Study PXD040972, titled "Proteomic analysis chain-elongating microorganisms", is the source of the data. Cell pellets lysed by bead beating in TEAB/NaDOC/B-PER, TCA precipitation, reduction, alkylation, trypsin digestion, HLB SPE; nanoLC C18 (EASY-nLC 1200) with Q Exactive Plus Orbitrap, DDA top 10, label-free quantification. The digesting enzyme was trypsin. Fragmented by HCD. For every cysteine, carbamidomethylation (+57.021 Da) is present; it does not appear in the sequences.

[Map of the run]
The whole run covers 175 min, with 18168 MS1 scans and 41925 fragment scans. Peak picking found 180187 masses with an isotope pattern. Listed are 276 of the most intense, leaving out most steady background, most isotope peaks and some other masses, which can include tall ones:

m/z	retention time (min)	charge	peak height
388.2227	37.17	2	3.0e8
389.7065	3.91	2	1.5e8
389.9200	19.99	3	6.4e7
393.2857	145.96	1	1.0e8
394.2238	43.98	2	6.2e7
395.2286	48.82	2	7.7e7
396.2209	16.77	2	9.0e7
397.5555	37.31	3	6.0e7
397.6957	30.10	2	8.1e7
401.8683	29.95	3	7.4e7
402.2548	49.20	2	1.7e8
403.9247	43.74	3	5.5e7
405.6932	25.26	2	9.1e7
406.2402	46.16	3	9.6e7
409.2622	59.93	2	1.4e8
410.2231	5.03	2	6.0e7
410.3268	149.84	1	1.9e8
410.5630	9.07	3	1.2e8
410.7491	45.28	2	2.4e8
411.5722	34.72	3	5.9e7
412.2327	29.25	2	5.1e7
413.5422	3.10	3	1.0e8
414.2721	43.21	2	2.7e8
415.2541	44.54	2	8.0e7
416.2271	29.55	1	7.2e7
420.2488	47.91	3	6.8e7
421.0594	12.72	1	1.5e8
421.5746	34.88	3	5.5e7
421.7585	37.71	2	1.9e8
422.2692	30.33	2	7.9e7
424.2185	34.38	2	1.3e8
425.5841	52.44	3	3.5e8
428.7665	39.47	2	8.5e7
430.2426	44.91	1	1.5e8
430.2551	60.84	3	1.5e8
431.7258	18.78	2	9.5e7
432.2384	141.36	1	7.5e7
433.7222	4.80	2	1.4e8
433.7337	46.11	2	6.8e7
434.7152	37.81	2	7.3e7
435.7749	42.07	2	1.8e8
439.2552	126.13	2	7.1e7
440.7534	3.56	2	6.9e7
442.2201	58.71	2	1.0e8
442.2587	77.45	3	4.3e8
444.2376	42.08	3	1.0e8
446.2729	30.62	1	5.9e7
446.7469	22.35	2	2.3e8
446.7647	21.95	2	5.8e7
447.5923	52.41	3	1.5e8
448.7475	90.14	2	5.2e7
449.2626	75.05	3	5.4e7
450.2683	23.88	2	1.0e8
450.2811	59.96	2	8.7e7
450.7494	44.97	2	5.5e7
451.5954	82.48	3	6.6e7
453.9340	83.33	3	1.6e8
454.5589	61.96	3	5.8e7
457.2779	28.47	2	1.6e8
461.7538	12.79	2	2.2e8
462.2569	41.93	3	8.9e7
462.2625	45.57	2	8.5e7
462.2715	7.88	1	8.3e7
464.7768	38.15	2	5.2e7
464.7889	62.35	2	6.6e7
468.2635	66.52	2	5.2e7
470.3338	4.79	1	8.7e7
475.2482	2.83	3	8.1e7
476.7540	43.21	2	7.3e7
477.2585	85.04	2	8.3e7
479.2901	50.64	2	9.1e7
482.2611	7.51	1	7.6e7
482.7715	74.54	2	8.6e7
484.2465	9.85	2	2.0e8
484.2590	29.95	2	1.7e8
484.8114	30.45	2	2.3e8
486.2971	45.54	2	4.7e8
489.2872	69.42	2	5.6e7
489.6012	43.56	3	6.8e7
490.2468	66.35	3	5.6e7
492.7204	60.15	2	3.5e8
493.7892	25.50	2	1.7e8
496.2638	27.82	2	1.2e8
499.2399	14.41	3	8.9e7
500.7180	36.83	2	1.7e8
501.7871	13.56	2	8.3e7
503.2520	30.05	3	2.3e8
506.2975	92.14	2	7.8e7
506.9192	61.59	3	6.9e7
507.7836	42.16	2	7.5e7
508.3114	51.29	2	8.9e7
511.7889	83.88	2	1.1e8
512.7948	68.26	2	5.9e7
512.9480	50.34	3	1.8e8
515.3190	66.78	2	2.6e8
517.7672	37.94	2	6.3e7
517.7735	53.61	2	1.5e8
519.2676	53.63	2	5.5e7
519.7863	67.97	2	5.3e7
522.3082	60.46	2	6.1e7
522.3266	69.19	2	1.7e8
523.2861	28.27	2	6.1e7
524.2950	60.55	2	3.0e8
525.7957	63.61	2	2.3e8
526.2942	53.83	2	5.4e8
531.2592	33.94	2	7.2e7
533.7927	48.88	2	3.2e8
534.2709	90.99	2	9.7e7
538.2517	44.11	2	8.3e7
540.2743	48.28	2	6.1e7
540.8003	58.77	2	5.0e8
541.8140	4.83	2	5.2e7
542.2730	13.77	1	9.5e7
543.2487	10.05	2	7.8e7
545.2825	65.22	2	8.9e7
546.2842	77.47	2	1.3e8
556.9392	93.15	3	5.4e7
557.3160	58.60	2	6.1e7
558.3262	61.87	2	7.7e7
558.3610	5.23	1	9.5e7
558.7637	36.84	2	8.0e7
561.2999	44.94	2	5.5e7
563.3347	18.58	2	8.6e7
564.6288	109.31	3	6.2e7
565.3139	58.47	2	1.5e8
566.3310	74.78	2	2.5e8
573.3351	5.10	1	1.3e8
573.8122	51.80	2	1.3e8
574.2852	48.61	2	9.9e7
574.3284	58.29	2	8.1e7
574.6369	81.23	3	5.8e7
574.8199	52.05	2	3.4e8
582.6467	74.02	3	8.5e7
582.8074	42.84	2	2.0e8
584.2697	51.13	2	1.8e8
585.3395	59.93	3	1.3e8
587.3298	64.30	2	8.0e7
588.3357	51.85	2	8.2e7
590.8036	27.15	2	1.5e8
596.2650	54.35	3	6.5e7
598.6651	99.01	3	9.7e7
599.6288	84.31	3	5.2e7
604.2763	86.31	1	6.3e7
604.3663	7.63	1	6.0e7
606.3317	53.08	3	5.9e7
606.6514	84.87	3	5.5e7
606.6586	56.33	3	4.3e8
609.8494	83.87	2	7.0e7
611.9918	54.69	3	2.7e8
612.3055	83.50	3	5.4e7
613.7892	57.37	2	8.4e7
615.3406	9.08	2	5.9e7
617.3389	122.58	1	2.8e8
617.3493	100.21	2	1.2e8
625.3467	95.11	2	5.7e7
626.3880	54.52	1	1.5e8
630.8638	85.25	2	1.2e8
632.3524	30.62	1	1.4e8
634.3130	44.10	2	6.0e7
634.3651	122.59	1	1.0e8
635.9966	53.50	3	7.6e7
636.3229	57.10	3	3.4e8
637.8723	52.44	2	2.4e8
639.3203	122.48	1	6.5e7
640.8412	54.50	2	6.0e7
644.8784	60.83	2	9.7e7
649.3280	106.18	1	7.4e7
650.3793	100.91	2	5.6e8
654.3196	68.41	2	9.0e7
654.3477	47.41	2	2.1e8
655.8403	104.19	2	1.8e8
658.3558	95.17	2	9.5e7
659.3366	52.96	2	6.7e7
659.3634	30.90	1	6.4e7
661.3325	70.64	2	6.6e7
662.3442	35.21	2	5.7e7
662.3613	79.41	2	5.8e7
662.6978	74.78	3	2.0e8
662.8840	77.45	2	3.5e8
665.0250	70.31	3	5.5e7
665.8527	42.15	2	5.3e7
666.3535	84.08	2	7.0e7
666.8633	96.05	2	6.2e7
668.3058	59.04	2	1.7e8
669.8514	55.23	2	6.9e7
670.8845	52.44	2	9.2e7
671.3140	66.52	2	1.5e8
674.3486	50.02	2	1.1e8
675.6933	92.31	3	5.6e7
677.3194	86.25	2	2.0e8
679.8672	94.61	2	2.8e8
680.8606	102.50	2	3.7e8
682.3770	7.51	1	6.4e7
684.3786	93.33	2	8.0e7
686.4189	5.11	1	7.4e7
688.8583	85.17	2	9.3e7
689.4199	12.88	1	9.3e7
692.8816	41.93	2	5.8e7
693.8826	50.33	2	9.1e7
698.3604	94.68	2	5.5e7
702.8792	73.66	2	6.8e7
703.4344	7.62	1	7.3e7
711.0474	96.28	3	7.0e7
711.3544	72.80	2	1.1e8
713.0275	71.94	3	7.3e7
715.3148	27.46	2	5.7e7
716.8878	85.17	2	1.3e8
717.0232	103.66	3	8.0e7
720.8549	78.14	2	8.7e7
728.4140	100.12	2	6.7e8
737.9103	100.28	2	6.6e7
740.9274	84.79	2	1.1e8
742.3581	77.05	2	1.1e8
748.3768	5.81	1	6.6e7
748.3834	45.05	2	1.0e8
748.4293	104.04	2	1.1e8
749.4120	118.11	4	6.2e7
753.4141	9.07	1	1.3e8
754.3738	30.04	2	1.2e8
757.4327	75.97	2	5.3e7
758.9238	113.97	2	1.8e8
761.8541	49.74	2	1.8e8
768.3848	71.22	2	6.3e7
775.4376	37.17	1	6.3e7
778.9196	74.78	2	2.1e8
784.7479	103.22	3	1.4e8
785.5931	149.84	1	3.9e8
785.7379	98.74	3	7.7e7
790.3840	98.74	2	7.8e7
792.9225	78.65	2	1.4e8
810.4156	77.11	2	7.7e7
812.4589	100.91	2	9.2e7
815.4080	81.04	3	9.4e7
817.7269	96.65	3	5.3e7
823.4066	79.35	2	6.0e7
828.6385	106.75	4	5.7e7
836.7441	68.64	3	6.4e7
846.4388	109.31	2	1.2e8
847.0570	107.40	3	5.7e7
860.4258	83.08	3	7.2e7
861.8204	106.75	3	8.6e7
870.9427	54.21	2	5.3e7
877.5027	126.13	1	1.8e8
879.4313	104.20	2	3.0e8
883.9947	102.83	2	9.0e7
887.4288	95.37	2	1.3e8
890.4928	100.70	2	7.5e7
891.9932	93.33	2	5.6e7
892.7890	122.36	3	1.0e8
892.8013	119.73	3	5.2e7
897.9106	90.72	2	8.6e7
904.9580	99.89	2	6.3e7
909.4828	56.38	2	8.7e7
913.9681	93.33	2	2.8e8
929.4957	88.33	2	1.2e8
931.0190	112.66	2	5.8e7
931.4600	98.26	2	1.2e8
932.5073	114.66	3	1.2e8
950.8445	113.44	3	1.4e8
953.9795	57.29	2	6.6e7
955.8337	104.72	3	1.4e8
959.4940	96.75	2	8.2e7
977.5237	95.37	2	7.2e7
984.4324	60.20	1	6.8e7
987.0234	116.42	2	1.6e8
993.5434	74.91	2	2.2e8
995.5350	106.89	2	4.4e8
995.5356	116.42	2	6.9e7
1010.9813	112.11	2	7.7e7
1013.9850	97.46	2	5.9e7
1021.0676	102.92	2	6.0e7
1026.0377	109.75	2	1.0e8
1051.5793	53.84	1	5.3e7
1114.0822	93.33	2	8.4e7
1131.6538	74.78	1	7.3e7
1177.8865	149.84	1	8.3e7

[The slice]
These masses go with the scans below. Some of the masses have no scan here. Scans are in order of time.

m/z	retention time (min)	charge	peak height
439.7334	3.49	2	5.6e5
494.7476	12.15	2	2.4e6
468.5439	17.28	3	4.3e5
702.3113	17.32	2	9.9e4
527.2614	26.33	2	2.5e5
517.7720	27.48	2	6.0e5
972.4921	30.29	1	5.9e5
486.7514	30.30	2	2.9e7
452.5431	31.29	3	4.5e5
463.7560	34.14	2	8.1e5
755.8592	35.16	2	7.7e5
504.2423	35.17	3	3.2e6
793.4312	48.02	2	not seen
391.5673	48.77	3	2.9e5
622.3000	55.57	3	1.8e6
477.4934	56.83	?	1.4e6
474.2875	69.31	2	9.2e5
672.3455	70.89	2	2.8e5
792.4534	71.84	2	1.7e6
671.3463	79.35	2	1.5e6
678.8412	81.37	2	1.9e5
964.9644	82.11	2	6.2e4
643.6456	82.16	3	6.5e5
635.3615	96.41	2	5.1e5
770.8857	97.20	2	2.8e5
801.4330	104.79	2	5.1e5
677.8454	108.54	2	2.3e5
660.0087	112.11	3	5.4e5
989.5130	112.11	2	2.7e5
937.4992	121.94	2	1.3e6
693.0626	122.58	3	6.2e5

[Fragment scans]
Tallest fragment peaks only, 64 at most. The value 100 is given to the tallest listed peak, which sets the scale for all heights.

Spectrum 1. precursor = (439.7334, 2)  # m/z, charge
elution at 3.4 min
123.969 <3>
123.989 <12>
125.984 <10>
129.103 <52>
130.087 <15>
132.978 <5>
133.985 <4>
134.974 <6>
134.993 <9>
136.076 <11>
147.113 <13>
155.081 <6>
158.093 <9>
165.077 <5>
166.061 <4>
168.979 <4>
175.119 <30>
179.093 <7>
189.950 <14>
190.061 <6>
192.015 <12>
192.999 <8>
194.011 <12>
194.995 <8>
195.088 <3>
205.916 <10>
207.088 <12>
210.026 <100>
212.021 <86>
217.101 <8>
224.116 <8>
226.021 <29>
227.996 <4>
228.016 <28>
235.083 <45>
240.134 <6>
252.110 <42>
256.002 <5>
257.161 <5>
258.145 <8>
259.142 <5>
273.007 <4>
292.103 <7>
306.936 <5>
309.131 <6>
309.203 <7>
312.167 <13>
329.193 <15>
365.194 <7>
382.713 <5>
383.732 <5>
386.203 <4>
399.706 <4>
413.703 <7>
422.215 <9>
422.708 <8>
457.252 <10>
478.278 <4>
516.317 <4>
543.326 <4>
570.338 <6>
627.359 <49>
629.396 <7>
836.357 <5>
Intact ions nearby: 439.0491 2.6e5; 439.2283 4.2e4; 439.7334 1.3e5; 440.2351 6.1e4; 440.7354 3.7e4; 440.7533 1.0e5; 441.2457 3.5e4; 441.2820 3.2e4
Matches:
1) NHGIQPGR	secure
Matched peaks:
* 175.119 = y1+
* 329.193 = y3+
* 457.252 = y4+
* 570.338 = y5+
* 627.359 = y6+
* 382.713 = y7++
* 252.110 = b2+
* 309.131 = b3+
* 422.215 = b4+
* 158.093 = y1-NH3+
* 312.167 = y3-NH3+
* 235.083 = b2-NH3+
* 292.103 = b3-NH3+
* 224.116 = a2+

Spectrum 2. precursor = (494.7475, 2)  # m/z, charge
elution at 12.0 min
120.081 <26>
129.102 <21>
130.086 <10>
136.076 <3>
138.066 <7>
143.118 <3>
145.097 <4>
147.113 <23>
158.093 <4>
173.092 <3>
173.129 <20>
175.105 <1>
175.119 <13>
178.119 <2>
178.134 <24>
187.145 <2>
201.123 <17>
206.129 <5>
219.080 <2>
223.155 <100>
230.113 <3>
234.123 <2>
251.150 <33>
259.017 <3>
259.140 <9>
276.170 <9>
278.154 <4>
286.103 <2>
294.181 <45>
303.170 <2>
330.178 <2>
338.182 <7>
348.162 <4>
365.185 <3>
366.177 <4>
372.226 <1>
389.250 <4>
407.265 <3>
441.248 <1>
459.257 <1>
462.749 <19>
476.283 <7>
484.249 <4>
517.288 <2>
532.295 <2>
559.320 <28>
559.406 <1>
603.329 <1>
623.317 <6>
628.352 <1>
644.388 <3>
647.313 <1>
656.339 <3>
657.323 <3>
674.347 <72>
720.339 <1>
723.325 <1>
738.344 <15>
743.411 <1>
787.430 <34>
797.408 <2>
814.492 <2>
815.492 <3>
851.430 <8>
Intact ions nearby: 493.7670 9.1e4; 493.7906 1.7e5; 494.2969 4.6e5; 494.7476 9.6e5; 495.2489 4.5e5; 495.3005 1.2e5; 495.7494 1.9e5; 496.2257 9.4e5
Matches:
1) HIDM[+15.9949]SLTR	secure
Matched peaks:
* 175.119 = y1+
* 276.170 = y2+
* 389.250 = y3+
* 476.283 = y4+
* 623.317 = y5+
* 738.344 = y6+
* 851.430 = y7+
* 251.150 = b2+
* 366.177 = b3+
* 158.093 = y1-NH3+
* 259.140 = y2-NH3+
* 372.226 = y3-NH3+
* 459.257 = y4-NH3+
* 559.320 = y5-CH4SO+
* 674.347 = y6-CH4SO+
* 720.339 = y6-H2O+
* 787.430 = y7-CH4SO+
* 223.155 = a2+
* 338.182 = a3+
* 462.749 = precursor-CH4SO++
* 348.162 = M[+15.9949]SL internal

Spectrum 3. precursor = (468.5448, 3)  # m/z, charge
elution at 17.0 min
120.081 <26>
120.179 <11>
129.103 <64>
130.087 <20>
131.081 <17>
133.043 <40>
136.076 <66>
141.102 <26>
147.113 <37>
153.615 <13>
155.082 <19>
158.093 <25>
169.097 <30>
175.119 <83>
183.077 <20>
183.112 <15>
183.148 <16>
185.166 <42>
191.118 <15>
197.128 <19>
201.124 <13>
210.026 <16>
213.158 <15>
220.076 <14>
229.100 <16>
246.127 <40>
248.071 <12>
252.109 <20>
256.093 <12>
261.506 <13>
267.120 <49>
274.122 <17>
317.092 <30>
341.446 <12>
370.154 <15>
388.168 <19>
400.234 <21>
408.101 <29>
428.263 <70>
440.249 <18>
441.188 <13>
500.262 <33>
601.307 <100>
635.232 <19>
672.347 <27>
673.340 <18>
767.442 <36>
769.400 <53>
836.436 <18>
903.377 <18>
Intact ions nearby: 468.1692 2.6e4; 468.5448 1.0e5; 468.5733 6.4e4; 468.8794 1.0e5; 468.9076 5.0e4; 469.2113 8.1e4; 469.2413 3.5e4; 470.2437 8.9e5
Matches:
1) SCCLNPATSTHR	secure
Matched peaks:
* 175.119 = y1+
* 500.262 = y4+
* 601.307 = y5+
* 672.347 = y6+
* 769.400 = y7+
* 248.071 = b2+
* 408.101 = b3+
* 635.232 = b5+
* 158.093 = y1-NH3+
* 220.076 = a2+
* 388.168 = CLN internal
* 133.043 = immonium C(cam)

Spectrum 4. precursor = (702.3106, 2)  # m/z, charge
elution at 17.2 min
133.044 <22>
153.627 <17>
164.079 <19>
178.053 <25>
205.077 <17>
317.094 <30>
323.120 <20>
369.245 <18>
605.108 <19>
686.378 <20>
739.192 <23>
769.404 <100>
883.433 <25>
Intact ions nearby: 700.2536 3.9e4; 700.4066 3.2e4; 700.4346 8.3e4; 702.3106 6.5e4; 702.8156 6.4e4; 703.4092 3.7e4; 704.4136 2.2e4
Matches:
1) SCCLNPATSTHR	uncertain
Matched peaks:
* 769.404 = y7+
* 883.433 = y8+
* 133.044 = immonium C(cam)

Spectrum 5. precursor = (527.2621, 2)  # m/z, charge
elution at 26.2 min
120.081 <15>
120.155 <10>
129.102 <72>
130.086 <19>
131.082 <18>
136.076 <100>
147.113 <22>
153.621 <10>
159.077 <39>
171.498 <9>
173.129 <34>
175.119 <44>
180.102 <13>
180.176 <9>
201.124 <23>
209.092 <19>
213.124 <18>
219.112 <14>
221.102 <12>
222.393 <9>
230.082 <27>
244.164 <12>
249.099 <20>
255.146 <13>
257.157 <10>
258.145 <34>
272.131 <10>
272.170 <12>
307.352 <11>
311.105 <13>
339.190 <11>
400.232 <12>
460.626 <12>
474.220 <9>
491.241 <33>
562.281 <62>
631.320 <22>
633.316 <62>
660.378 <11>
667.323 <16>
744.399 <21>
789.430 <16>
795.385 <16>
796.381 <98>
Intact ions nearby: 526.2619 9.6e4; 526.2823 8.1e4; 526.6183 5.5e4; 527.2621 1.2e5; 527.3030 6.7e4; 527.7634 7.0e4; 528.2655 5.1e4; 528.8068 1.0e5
Matches:
1) TGVYAAGCVR	probable
Matched peaks:
* 175.119 = y1+
* 491.241 = y4+
* 562.281 = y5+
* 633.316 = y6+
* 796.381 = y7+
* 159.077 = b2+
* 258.145 = b3+
* 257.157 = y2-NH3+
* 474.220 = y4-NH3+
* 131.082 = a2+
* 136.076 = immonium Y

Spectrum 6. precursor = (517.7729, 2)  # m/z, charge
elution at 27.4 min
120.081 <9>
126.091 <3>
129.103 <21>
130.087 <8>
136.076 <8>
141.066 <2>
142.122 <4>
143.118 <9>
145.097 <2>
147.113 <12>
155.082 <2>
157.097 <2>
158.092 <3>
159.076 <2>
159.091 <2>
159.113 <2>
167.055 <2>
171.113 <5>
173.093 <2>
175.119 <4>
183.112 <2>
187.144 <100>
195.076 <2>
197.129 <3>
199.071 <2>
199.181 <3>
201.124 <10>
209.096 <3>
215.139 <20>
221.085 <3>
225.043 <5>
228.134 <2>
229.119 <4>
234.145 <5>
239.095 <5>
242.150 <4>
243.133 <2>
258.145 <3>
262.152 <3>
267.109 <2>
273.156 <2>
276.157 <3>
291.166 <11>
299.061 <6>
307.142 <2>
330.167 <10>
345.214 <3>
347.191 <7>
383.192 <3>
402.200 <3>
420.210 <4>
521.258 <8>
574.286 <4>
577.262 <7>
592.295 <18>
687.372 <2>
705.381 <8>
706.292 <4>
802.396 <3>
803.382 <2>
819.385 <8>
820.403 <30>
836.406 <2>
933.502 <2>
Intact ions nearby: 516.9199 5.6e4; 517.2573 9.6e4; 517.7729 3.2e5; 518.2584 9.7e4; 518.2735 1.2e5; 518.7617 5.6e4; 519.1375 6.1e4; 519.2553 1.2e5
Matches:
1) TLDIATEGSK	secure
Matched peaks:
* 147.113 = y1+
* 234.145 = y2+
* 291.166 = y3+
* 420.210 = y4+
* 521.258 = y5+
* 592.295 = y6+
* 705.381 = y7+
* 820.403 = y8+
* 215.139 = b2+
* 330.167 = b3+
* 129.103 = y1-H2O+
* 130.087 = y1-NH3+
* 273.156 = y3-H2O+
* 402.200 = y4-H2O+
* 574.286 = y6-H2O+
* 687.372 = y7-H2O+
* 802.396 = y8-H2O+
* 803.382 = y8-NH3+
* 197.129 = b2-H2O+
* 187.144 = a2+
* 145.097 = AT-CO internal
* 155.082 = AT-H2O internal
* 173.093 = AT internal
* 201.124 = LD-CO internal
* 229.119 = LD internal

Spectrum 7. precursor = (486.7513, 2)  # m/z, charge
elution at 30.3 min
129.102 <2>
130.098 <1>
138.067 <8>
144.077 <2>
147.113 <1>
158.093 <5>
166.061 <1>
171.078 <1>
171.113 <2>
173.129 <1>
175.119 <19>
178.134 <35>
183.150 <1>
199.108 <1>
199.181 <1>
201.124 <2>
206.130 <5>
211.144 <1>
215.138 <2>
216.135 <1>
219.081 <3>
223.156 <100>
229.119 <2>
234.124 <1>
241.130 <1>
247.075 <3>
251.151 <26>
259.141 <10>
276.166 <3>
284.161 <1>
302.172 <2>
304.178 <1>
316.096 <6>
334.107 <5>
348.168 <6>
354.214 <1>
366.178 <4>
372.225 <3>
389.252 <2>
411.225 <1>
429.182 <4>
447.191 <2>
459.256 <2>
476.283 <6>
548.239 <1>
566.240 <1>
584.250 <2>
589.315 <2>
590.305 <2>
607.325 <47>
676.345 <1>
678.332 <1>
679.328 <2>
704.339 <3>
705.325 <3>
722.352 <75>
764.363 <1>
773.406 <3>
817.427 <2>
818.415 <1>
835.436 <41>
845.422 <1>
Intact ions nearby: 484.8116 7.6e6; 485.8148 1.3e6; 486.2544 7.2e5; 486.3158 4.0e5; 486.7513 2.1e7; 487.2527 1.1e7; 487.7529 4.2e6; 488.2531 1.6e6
Relative to scan 2, the neutral mass is about 15.99 Da lighter. Shared peaks include that scan's b2+, b3+, y1+, y2+, y3+ and y4+. Shifted by that mass: scan 2's y5+ to 607.325, y6+ to 722.352, y7+ to 835.436.
Matches:
1) HIDMSLTR	secure
Matched peaks:
* 175.119 = y1+
* 276.166 = y2+
* 389.252 = y3+
* 476.283 = y4+
* 607.325 = y5+
* 722.352 = y6+
* 835.436 = y7+
* 251.151 = b2+
* 366.178 = b3+
* 584.250 = b5+
* 158.093 = y1-NH3+
* 259.141 = y2-NH3+
* 372.225 = y3-NH3+
* 459.256 = y4-NH3+
* 589.315 = y5-H2O+
* 704.339 = y6-H2O+
* 705.325 = y6-NH3+
* 817.427 = y7-H2O+
* 818.415 = y7-NH3+
* 348.168 = b3-H2O+
* 566.240 = b5-H2O+
* 679.328 = b6-H2O+
* 223.156 = a2+
* 173.129 = SL-CO internal
* 201.124 = SL internal
* 215.138 = LT internal
* 219.081 = MS internal
* 229.119 = ID internal
* 247.075 = DM internal
* 284.161 = SLT-H2O internal
* 302.172 = SLT internal
* 316.096 = DMS-H2O internal
* 334.107 = DMS internal
* 447.191 = IDMS internal

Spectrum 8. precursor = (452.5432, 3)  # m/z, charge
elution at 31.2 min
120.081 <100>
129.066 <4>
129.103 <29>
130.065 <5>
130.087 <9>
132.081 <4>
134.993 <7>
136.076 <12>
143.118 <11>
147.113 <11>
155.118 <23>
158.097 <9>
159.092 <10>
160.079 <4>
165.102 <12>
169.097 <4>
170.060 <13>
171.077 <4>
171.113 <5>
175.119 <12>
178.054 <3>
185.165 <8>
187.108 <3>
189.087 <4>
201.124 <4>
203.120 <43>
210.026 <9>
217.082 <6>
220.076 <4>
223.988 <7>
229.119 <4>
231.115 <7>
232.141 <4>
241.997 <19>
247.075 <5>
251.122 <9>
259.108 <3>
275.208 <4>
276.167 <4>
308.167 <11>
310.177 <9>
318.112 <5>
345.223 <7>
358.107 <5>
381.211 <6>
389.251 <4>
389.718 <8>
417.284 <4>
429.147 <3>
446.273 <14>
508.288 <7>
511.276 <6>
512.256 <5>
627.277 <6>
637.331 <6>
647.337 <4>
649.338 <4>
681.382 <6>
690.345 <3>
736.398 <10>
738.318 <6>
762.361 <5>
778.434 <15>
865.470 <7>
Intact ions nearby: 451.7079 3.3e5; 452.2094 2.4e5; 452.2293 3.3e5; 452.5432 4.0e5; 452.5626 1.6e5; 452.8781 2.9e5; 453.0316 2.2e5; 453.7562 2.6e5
Matches:
1) FMTDVDDDAAKK	probable
Matched peaks:
* 147.113 = y1+
* 275.208 = y2+
* 417.284 = y4+
* 647.337 = y6+
* 762.361 = y7+
* 129.103 = y1-H2O+
* 130.087 = y1-NH3+
* 251.122 = a2+
* 120.081 = immonium F
Apparently also in the isolation window: VMVCSPGLAHQR (3+, m/z 452.23): y1+ 175.119, b2+ 231.115, y4+ 511.276, y6+ 681.382, y7+ 778.434, y8+ 865.470

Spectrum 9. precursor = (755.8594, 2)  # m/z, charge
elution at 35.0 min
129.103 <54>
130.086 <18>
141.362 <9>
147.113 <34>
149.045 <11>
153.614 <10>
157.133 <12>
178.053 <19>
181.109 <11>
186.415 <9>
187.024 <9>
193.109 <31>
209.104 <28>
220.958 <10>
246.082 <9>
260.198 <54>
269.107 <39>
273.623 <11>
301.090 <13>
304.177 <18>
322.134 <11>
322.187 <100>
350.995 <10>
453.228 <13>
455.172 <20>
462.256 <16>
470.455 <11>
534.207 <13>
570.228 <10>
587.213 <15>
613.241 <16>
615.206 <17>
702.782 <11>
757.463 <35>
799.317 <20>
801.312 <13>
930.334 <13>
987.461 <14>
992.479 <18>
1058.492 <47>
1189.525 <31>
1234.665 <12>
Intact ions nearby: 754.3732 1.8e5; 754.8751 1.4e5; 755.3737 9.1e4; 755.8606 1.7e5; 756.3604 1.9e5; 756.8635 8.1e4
Matches:
1) IAHMADCHISDIK	secure
Matched peaks:
* 147.113 = y1+
* 260.198 = y2+
* 462.256 = y4+
* 987.461 = y8+
* 1058.492 = y9+
* 1189.525 = y10+
* 322.187 = b3+
* 453.228 = b4+
* 799.317 = b7+
* 129.103 = y1-H2O+
* 130.086 = y1-NH3+
* 304.177 = b3-H2O+
* 157.133 = a2+
* 181.109 = AH-CO internal
* 209.104 = AH internal
* 269.107 = HM internal
* 455.172 = HMAD internal

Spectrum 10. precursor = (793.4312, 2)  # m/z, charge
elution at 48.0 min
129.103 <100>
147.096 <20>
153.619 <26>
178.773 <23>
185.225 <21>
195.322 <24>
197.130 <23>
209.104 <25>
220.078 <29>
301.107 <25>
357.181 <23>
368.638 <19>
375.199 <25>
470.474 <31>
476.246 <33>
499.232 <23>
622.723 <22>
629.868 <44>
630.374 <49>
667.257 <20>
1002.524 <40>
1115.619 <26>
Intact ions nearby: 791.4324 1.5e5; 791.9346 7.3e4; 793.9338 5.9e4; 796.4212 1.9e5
Matches:
1) KVNEILANVETGGNK	probable
Matched peaks:
* 375.199 = y4+
* 476.246 = y5+
* 1002.524 = y10+
* 1115.619 = y11+
* 129.103 = y1-H2O+

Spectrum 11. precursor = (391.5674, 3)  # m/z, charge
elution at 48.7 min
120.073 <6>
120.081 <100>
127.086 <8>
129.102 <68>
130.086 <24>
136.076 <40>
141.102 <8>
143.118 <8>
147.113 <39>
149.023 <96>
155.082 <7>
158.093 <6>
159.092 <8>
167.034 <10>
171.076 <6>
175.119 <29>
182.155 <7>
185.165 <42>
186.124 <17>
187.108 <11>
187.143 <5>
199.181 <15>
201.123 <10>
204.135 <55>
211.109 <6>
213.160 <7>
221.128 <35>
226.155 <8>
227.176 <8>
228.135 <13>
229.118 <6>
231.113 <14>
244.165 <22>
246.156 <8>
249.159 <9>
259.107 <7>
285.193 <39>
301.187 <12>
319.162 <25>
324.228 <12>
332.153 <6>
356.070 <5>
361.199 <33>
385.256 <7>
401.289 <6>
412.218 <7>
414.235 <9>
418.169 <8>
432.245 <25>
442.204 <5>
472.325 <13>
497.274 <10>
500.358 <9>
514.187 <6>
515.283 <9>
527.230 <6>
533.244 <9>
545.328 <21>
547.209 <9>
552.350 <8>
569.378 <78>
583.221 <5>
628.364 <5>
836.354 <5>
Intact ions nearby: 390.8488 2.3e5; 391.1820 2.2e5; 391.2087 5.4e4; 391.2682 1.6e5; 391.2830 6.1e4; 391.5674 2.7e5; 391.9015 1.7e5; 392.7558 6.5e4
Matches:
1) GKVETILLDGK	secure
Matched peaks:
* 147.113 = y1+
* 204.135 = y2+
* 319.162 = y3+
* 432.245 = y4+
* 545.328 = y5+
* 186.124 = b2+
* 285.193 = b3+
* 414.235 = b4+
* 515.283 = b5+
* 628.364 = b6+
* 129.102 = y1-H2O+
* 130.086 = y1-NH3+
* 187.108 = y2-NH3+
* 497.274 = b5-H2O+

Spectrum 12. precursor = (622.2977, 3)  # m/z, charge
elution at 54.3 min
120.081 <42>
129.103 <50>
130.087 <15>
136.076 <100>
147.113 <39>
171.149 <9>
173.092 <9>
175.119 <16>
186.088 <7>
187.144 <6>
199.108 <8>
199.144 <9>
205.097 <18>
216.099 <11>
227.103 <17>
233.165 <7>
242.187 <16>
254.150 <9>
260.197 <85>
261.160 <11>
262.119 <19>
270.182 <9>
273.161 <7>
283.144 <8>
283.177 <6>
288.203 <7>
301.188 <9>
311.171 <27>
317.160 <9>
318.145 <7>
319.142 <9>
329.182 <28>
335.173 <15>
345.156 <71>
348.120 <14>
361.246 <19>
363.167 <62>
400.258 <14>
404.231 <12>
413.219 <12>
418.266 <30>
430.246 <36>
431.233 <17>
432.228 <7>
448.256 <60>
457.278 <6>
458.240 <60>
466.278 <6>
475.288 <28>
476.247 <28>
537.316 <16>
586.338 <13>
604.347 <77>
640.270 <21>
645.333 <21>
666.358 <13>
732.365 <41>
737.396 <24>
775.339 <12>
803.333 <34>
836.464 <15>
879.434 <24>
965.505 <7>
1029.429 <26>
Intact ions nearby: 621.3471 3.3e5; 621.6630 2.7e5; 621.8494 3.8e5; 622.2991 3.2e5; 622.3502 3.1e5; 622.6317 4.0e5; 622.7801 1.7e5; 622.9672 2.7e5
Matches:
1) [-17.0265]-QADREGYPEVAEAYKR	secure
Matched peaks:
* 175.119 = y1+
* 466.278 = y3+
* 537.316 = y4+
* 666.358 = y5+
* 737.396 = y6+
* 836.464 = y7+
* 965.505 = y8+
* 640.270 = b6+
* 803.333 = b7+
* 1029.429 = b9+
* 775.339 = a7+
* 136.076 = immonium Y

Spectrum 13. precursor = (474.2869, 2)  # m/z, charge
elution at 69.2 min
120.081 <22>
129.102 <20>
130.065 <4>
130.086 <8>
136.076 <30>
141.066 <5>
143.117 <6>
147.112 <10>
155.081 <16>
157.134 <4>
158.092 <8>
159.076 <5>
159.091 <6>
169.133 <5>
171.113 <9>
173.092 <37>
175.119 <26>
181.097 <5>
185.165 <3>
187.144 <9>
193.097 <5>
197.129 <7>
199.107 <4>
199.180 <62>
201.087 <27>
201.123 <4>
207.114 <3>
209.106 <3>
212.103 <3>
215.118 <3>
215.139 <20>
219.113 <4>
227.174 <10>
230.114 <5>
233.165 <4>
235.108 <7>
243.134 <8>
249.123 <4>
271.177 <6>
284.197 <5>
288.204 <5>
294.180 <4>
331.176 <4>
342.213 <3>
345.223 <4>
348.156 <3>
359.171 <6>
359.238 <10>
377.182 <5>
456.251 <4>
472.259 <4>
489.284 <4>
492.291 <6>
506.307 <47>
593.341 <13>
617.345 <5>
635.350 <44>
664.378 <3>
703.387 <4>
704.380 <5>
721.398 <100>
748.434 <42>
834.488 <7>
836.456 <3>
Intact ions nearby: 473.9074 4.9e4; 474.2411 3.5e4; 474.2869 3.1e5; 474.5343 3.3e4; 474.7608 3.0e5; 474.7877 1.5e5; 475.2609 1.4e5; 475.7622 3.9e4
Matches:
1) LIGATFIGR	secure
Matched peaks:
* 175.119 = y1+
* 345.223 = y3+
* 492.291 = y4+
* 593.341 = y5+
* 664.378 = y6+
* 721.398 = y7+
* 834.488 = y8+
* 227.174 = b2+
* 284.197 = b3+
* 158.092 = y1-NH3+
* 703.387 = y7-H2O+
* 704.380 = y7-NH3+
* 199.180 = a2+
* 212.103 = GAT-H2O internal
* 230.114 = GAT internal
* 377.182 = GATF internal
* 120.081 = immonium F

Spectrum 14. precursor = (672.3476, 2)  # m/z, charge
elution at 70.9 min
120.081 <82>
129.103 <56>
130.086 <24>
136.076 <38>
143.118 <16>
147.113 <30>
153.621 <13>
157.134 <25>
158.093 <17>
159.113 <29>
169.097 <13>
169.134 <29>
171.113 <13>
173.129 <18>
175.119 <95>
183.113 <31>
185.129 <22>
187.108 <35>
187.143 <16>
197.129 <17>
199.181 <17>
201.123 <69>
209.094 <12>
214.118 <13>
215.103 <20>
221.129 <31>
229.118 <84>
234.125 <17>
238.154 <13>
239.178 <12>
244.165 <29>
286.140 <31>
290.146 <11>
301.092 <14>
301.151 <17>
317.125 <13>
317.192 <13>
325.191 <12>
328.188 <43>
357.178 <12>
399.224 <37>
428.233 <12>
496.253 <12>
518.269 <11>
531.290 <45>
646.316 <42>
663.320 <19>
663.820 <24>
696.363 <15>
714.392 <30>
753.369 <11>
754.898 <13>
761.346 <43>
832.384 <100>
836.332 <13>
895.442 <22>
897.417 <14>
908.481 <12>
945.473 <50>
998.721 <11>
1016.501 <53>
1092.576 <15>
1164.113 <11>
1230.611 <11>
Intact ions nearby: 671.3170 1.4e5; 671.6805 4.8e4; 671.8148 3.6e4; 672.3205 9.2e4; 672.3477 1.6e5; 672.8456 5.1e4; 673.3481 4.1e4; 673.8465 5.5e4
Matches:
1) IDVAIADDQLDR	probable
Matched peaks:
* 175.119 = y1+
* 290.146 = y2+
* 531.290 = y4+
* 646.316 = y5+
* 761.346 = y6+
* 832.384 = y7+
* 945.473 = y8+
* 1016.501 = y9+
* 1230.611 = y11+
* 229.118 = b2+
* 328.188 = b3+
* 399.224 = b4+
* 158.093 = y1-NH3+
* 201.123 = a2+
* 143.118 = VA-CO internal
* 157.134 = AI-CO internal
* 171.113 = VA internal
* 185.129 = AI internal
* 187.108 = DV-CO internal
* 215.103 = DV internal
* 286.140 = DVA internal
* 357.178 = DQL internal

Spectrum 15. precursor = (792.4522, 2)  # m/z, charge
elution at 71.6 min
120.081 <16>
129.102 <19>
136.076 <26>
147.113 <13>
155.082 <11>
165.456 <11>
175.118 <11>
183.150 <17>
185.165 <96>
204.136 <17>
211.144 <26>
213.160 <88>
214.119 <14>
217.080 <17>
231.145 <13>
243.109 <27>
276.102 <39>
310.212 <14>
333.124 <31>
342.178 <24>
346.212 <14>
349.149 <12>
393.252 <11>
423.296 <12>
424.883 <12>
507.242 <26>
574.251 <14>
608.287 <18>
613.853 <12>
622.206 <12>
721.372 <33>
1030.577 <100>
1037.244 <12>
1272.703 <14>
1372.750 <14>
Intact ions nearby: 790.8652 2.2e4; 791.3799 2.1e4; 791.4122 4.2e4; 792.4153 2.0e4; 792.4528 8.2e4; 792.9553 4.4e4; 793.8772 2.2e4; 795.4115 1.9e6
Matches:
1) VIVNQPLVLTSTN[+0.9840]GK	probable
Matched peaks:
* 147.113 = y1+
* 204.136 = y2+
* 507.242 = y5+
* 608.287 = y6+
* 721.372 = y7+
* 1030.577 = y10+
* 213.160 = b2+
* 129.102 = y1-H2O+
* 185.165 = a2+
* 183.150 = PL-CO internal
* 211.144 = PL internal
* 214.119 = VN internal
* 217.080 = TN[+0.9840] internal
* 243.109 = NQ internal
* 310.212 = PLV internal
* 342.178 = VNQ internal
* 423.296 = PLVL internal

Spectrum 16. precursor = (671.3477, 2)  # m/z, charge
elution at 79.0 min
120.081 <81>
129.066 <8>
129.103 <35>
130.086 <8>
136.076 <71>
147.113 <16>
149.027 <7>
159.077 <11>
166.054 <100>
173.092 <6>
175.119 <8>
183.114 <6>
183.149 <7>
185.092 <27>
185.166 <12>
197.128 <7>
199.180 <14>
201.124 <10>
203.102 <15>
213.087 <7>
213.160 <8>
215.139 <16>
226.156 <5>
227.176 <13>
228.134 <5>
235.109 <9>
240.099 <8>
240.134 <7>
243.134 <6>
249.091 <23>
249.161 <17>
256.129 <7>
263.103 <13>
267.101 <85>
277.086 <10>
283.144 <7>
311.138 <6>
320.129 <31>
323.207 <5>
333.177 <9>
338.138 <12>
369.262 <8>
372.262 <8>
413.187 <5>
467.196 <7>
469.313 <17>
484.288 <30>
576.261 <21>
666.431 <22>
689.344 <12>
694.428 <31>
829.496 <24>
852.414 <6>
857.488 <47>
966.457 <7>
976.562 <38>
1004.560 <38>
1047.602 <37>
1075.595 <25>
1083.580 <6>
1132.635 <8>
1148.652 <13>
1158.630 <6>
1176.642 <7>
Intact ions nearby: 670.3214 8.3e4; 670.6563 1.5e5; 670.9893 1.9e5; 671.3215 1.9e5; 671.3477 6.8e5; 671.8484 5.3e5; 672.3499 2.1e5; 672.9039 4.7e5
Matches:
1) IVRDPIYFATM[+15.9949]	secure
Matched peaks:
* 166.054 = y1+
* 267.101 = y2+
* 338.138 = y3+
* 213.160 = b2+
* 369.262 = b3+
* 484.288 = b4+
* 694.428 = b6+
* 857.488 = b7+
* 1004.560 = b8+
* 1075.595 = b9+
* 1176.642 = b10+
* 203.102 = y2-CH4SO+
* 249.091 = y2-H2O+
* 320.129 = y3-H2O+
* 467.196 = y4-H2O+
* 1158.630 = b10-H2O+
* 185.166 = a2+
* 666.431 = a6+
* 829.496 = a7+
* 976.562 = a8+
* 1047.602 = a9+
* 1148.652 = a10+
* 173.092 = AT internal
* 185.092 = DP-CO internal
* 213.087 = DP internal
* 283.144 = YF-CO internal
* 311.138 = YF internal
* 120.081 = immonium F
* 136.076 = immonium Y

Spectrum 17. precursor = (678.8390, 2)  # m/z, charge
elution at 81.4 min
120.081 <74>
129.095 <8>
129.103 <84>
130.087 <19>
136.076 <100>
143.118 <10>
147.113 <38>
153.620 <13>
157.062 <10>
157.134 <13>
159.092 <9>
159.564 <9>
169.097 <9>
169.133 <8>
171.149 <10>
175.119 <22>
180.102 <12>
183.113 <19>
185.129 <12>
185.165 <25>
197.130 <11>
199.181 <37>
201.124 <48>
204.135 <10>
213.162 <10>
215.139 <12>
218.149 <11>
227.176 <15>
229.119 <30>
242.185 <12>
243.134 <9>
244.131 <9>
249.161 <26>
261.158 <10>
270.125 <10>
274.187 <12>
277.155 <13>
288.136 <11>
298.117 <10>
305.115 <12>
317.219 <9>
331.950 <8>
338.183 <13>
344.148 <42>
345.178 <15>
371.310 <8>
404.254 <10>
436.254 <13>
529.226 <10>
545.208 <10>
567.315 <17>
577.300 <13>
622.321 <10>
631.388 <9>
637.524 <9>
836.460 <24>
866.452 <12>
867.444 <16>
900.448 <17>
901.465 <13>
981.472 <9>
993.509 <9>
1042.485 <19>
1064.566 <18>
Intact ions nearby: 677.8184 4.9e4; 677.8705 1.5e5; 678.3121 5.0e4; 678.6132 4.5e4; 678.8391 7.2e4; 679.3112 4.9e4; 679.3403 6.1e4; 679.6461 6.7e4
Matches:
1) LDDLSM[+15.9949]VYSGIK	secure
Matched peaks:
* 147.113 = y1+
* 317.219 = y3+
* 404.254 = y4+
* 567.315 = y5+
* 900.448 = y8+
* 229.119 = b2+
* 344.148 = b3+
* 129.103 = y1-H2O+
* 130.087 = y1-NH3+
* 242.185 = y2-H2O+
* 1064.566 = y10-CH4SO+
* 201.124 = a2+
* 136.076 = immonium Y

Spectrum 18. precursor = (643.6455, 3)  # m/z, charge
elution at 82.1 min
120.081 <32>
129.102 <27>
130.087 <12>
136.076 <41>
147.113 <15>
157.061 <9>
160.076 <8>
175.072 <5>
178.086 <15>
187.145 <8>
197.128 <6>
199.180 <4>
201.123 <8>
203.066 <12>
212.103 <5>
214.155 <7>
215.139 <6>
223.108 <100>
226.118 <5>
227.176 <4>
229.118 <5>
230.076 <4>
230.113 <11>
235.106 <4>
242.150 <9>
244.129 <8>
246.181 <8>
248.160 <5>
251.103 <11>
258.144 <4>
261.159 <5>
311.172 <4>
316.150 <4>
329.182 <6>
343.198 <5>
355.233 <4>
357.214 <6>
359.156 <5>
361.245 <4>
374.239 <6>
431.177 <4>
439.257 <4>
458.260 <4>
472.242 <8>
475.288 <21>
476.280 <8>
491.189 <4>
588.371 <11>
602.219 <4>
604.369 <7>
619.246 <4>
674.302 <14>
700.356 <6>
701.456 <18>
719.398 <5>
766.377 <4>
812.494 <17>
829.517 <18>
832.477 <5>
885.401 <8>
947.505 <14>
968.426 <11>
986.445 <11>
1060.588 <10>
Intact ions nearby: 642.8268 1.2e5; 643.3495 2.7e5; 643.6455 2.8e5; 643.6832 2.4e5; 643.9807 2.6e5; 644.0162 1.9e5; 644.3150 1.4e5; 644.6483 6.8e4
Matches:
1) SYFDNNQIDIDKDITK	secure
Matched peaks:
* 147.113 = y1+
* 248.160 = y2+
* 361.245 = y3+
* 604.369 = y5+
* 719.398 = y6+
* 832.477 = y7+
* 947.505 = y8+
* 1060.588 = y9+
* 766.377 = y13++
* 251.103 = b2+
* 129.102 = y1-H2O+
* 130.087 = y1-NH3+
* 458.260 = y4-H2O+
* 700.356 = y12-NH3++
* 223.108 = a2+
* 187.145 = IT-CO internal
* 197.128 = IT-H2O internal
* 201.123 = ID-CO internal
* 214.155 = QI-CO internal
* 215.139 = IT internal
* 229.118 = ID internal
* 230.076 = DN internal
* 242.150 = QI internal
* 244.129 = DK internal
* 357.214 = IDK internal
* 359.156 = DKD internal
* 472.242 = DIDK internal
* 491.189 = FDNN internal
* 120.081 = immonium F
* 136.076 = immonium Y

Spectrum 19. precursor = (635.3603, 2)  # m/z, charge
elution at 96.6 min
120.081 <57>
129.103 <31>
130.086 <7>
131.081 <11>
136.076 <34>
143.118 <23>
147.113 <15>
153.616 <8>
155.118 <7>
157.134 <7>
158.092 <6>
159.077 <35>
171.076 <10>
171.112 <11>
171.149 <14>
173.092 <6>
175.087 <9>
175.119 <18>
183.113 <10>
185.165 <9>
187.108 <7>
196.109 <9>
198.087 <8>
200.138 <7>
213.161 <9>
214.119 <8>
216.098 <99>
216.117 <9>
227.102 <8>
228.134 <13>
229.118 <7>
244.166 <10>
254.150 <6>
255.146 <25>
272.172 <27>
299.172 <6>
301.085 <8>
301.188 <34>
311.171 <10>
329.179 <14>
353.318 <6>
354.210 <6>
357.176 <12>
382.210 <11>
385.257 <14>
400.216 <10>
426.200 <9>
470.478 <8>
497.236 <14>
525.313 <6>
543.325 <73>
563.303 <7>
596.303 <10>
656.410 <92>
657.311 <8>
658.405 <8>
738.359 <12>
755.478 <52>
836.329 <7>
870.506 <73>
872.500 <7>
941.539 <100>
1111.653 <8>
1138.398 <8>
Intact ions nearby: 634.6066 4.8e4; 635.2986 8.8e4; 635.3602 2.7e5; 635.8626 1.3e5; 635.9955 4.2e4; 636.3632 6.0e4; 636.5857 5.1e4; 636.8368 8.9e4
Matches:
1) TGGLADVIGTLPR	secure
Matched peaks:
* 175.119 = y1+
* 272.172 = y2+
* 385.257 = y3+
* 543.325 = y5+
* 656.410 = y6+
* 755.478 = y7+
* 870.506 = y8+
* 941.539 = y9+
* 1111.653 = y11+
* 159.077 = b2+
* 216.098 = b3+
* 329.179 = b4+
* 400.216 = b5+
* 158.092 = y1-NH3+
* 255.146 = y2-NH3+
* 525.313 = y5-H2O+
* 198.087 = b3-H2O+
* 311.171 = b4-H2O+
* 382.210 = b5-H2O+
* 497.236 = b6-H2O+
* 596.303 = b7-H2O+
* 131.081 = a2+
* 301.188 = a4+
* 143.118 = GL-CO internal
* 171.112 = GL internal
* 185.165 = VI-CO internal
* 213.161 = VI internal
* 228.134 = GGL internal
* 299.172 = GGLA internal
* 357.176 = GLAD internal

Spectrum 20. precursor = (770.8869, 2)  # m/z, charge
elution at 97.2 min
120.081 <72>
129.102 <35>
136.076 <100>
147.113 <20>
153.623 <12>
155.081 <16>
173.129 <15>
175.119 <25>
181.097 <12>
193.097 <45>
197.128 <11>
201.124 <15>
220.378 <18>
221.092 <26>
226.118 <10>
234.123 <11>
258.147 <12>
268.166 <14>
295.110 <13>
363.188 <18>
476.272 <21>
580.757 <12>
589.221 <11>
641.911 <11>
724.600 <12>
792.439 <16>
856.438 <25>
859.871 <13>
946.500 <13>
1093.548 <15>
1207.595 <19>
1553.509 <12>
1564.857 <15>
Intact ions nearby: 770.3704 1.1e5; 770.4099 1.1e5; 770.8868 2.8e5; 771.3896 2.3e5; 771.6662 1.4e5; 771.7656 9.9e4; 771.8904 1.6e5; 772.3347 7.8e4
Matches:
1) GYINFENNILSEK	secure
Matched peaks:
* 147.113 = y1+
* 363.188 = y3+
* 476.272 = y4+
* 1093.548 = y9+
* 1207.595 = y10+
* 221.092 = b2+
* 129.102 = y1-H2O+
* 258.147 = y2-H2O+
* 193.097 = a2+
* 173.129 = LS-CO internal
* 201.124 = LS internal
* 120.081 = immonium F
* 136.076 = immonium Y

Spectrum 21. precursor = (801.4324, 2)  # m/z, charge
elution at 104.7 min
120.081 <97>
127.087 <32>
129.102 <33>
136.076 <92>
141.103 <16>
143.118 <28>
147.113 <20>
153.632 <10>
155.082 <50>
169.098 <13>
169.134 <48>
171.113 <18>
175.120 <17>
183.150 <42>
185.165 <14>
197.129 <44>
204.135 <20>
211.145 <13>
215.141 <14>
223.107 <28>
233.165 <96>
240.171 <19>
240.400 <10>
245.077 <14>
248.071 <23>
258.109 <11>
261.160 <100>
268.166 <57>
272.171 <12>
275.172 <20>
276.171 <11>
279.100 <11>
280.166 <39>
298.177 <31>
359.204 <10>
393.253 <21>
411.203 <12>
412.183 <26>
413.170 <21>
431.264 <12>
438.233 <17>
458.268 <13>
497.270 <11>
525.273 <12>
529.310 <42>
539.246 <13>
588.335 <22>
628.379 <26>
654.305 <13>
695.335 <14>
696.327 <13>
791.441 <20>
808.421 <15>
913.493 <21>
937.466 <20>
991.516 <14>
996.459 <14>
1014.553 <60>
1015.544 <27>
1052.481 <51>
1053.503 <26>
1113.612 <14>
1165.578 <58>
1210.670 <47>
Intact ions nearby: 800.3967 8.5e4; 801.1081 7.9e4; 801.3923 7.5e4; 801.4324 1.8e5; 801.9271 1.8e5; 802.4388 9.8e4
Matches:
1) FLMPVTIPDAQLEK	probable
Matched peaks:
* 147.113 = y1+
* 588.335 = y5+
* 913.493 = y8+
* 1014.553 = y9+
* 1113.612 = y10+
* 1210.670 = y11+
* 261.160 = b2+
* 129.102 = y1-H2O+
* 233.165 = a2+
* 280.166 = PVT-H2O internal
* 298.177 = PVT internal
* 412.183 = PDAQ internal
* 654.305 = PDAQLE internal
* 120.081 = immonium F

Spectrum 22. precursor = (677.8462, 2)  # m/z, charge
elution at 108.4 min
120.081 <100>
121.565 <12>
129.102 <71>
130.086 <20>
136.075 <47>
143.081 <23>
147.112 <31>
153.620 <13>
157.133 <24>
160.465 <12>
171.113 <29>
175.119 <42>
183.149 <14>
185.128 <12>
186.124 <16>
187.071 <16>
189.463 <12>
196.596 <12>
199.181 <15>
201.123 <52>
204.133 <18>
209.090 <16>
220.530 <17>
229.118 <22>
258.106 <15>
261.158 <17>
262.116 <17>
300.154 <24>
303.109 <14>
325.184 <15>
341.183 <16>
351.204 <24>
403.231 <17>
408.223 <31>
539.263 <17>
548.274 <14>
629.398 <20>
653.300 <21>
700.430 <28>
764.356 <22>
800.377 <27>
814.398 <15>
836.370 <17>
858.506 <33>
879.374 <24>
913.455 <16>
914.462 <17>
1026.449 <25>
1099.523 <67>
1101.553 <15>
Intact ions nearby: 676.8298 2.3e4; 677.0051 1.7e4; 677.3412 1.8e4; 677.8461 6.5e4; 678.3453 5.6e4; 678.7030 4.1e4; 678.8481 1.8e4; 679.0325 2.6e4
Matches:
1) AAIGELFNMGFGK	secure
Matched peaks:
* 147.112 = y1+
* 204.133 = y2+
* 351.204 = y3+
* 408.223 = y4+
* 539.263 = y5+
* 653.300 = y6+
* 800.377 = y7+
* 913.455 = y8+
* 1099.523 = y10+
* 143.081 = b2+
* 129.102 = y1-H2O+
* 130.086 = y1-NH3+
* 186.124 = y2-H2O+
* 262.116 = GFG internal
* 300.154 = IGE internal
* 303.109 = NMG internal
* 120.081 = immonium F
* 914.462 = y8+ iso1

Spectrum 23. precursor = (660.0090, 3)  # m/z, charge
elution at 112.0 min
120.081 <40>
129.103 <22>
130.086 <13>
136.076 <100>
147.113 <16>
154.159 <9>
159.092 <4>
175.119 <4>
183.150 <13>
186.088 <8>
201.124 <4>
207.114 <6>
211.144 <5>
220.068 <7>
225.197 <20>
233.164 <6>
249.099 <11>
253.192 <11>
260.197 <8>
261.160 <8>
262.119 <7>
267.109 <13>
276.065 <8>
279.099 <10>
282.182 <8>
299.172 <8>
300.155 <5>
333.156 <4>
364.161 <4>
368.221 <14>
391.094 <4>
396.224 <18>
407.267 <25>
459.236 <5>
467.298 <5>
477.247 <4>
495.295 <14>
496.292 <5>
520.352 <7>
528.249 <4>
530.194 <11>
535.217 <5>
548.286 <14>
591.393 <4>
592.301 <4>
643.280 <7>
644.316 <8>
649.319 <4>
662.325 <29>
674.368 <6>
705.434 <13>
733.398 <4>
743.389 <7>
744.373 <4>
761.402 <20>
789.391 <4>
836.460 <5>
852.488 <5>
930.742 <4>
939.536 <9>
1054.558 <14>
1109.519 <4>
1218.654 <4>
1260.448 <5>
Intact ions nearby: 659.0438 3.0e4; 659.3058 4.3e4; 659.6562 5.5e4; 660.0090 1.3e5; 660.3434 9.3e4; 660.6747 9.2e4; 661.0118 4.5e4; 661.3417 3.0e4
Matches:
1) EHPLANVYDSFNAIFIK	secure
Matched peaks:
* 147.113 = y1+
* 260.197 = y2+
* 407.267 = y3+
* 520.352 = y4+
* 591.393 = y5+
* 705.434 = y6+
* 852.488 = y7+
* 939.536 = y8+
* 1054.558 = y9+
* 267.109 = b2+
* 364.161 = b3+
* 477.247 = b4+
* 548.286 = b5+
* 662.325 = b6+
* 761.402 = b7+
* 129.103 = y1-H2O+
* 130.086 = y1-NH3+
* 249.099 = b2-H2O+
* 459.236 = b4-H2O+
* 644.316 = b6-H2O+
* 743.389 = b7-H2O+
* 744.373 = b7-NH3+
* 733.398 = a7+
* 183.150 = PL-CO internal
* 186.088 = AN internal
* 211.144 = PL internal
* 233.164 = IF-CO internal
* 261.160 = IF internal
* 262.119 = FN internal
* 279.099 = YD internal
* 282.182 = PLA internal
* 299.172 = LAN internal
* 333.156 = FNA internal
* 396.224 = PLAN internal
* 495.295 = PLANV internal
* 120.081 = immonium F
* 136.076 = immonium Y

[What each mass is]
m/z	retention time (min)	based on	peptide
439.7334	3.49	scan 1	NHGIQPGR
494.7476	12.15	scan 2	HIDM[+15.9949]SLTR
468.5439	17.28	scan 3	SCCLNPATSTHR
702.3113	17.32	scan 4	SCCLNPATSTHR (uncertain)
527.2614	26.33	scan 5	TGVYAAGCVR
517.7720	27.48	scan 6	TLDIATEGSK
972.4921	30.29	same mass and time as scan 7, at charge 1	HIDMSLTR
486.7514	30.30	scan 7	HIDMSLTR
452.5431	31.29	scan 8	FMTDVDDDAAKK
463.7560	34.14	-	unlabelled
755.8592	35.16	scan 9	IAHMADCHISDIK
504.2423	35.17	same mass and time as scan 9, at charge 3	IAHMADCHISDIK
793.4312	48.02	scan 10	KVNEILANVETGGNK
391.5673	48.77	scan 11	GKVETILLDGK
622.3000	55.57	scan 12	[-17.0265]-QADREGYPEVAEAYKR
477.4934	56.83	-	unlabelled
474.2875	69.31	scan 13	LIGATFIGR
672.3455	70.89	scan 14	IDVAIADDQLDR
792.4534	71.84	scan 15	VIVNQPLVLTSTN[+0.9840]GK
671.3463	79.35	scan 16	IVRDPIYFATM[+15.9949]
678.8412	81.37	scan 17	LDDLSM[+15.9949]VYSGIK
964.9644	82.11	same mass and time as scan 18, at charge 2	SYFDNNQIDIDKDITK
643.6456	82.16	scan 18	SYFDNNQIDIDKDITK
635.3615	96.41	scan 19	TGGLADVIGTLPR
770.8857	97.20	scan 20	GYINFENNILSEK
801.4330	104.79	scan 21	FLMPVTIPDAQLEK
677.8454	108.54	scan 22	AAIGELFNMGFGK
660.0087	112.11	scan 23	EHPLANVYDSFNAIFIK
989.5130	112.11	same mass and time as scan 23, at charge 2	EHPLANVYDSFNAIFIK
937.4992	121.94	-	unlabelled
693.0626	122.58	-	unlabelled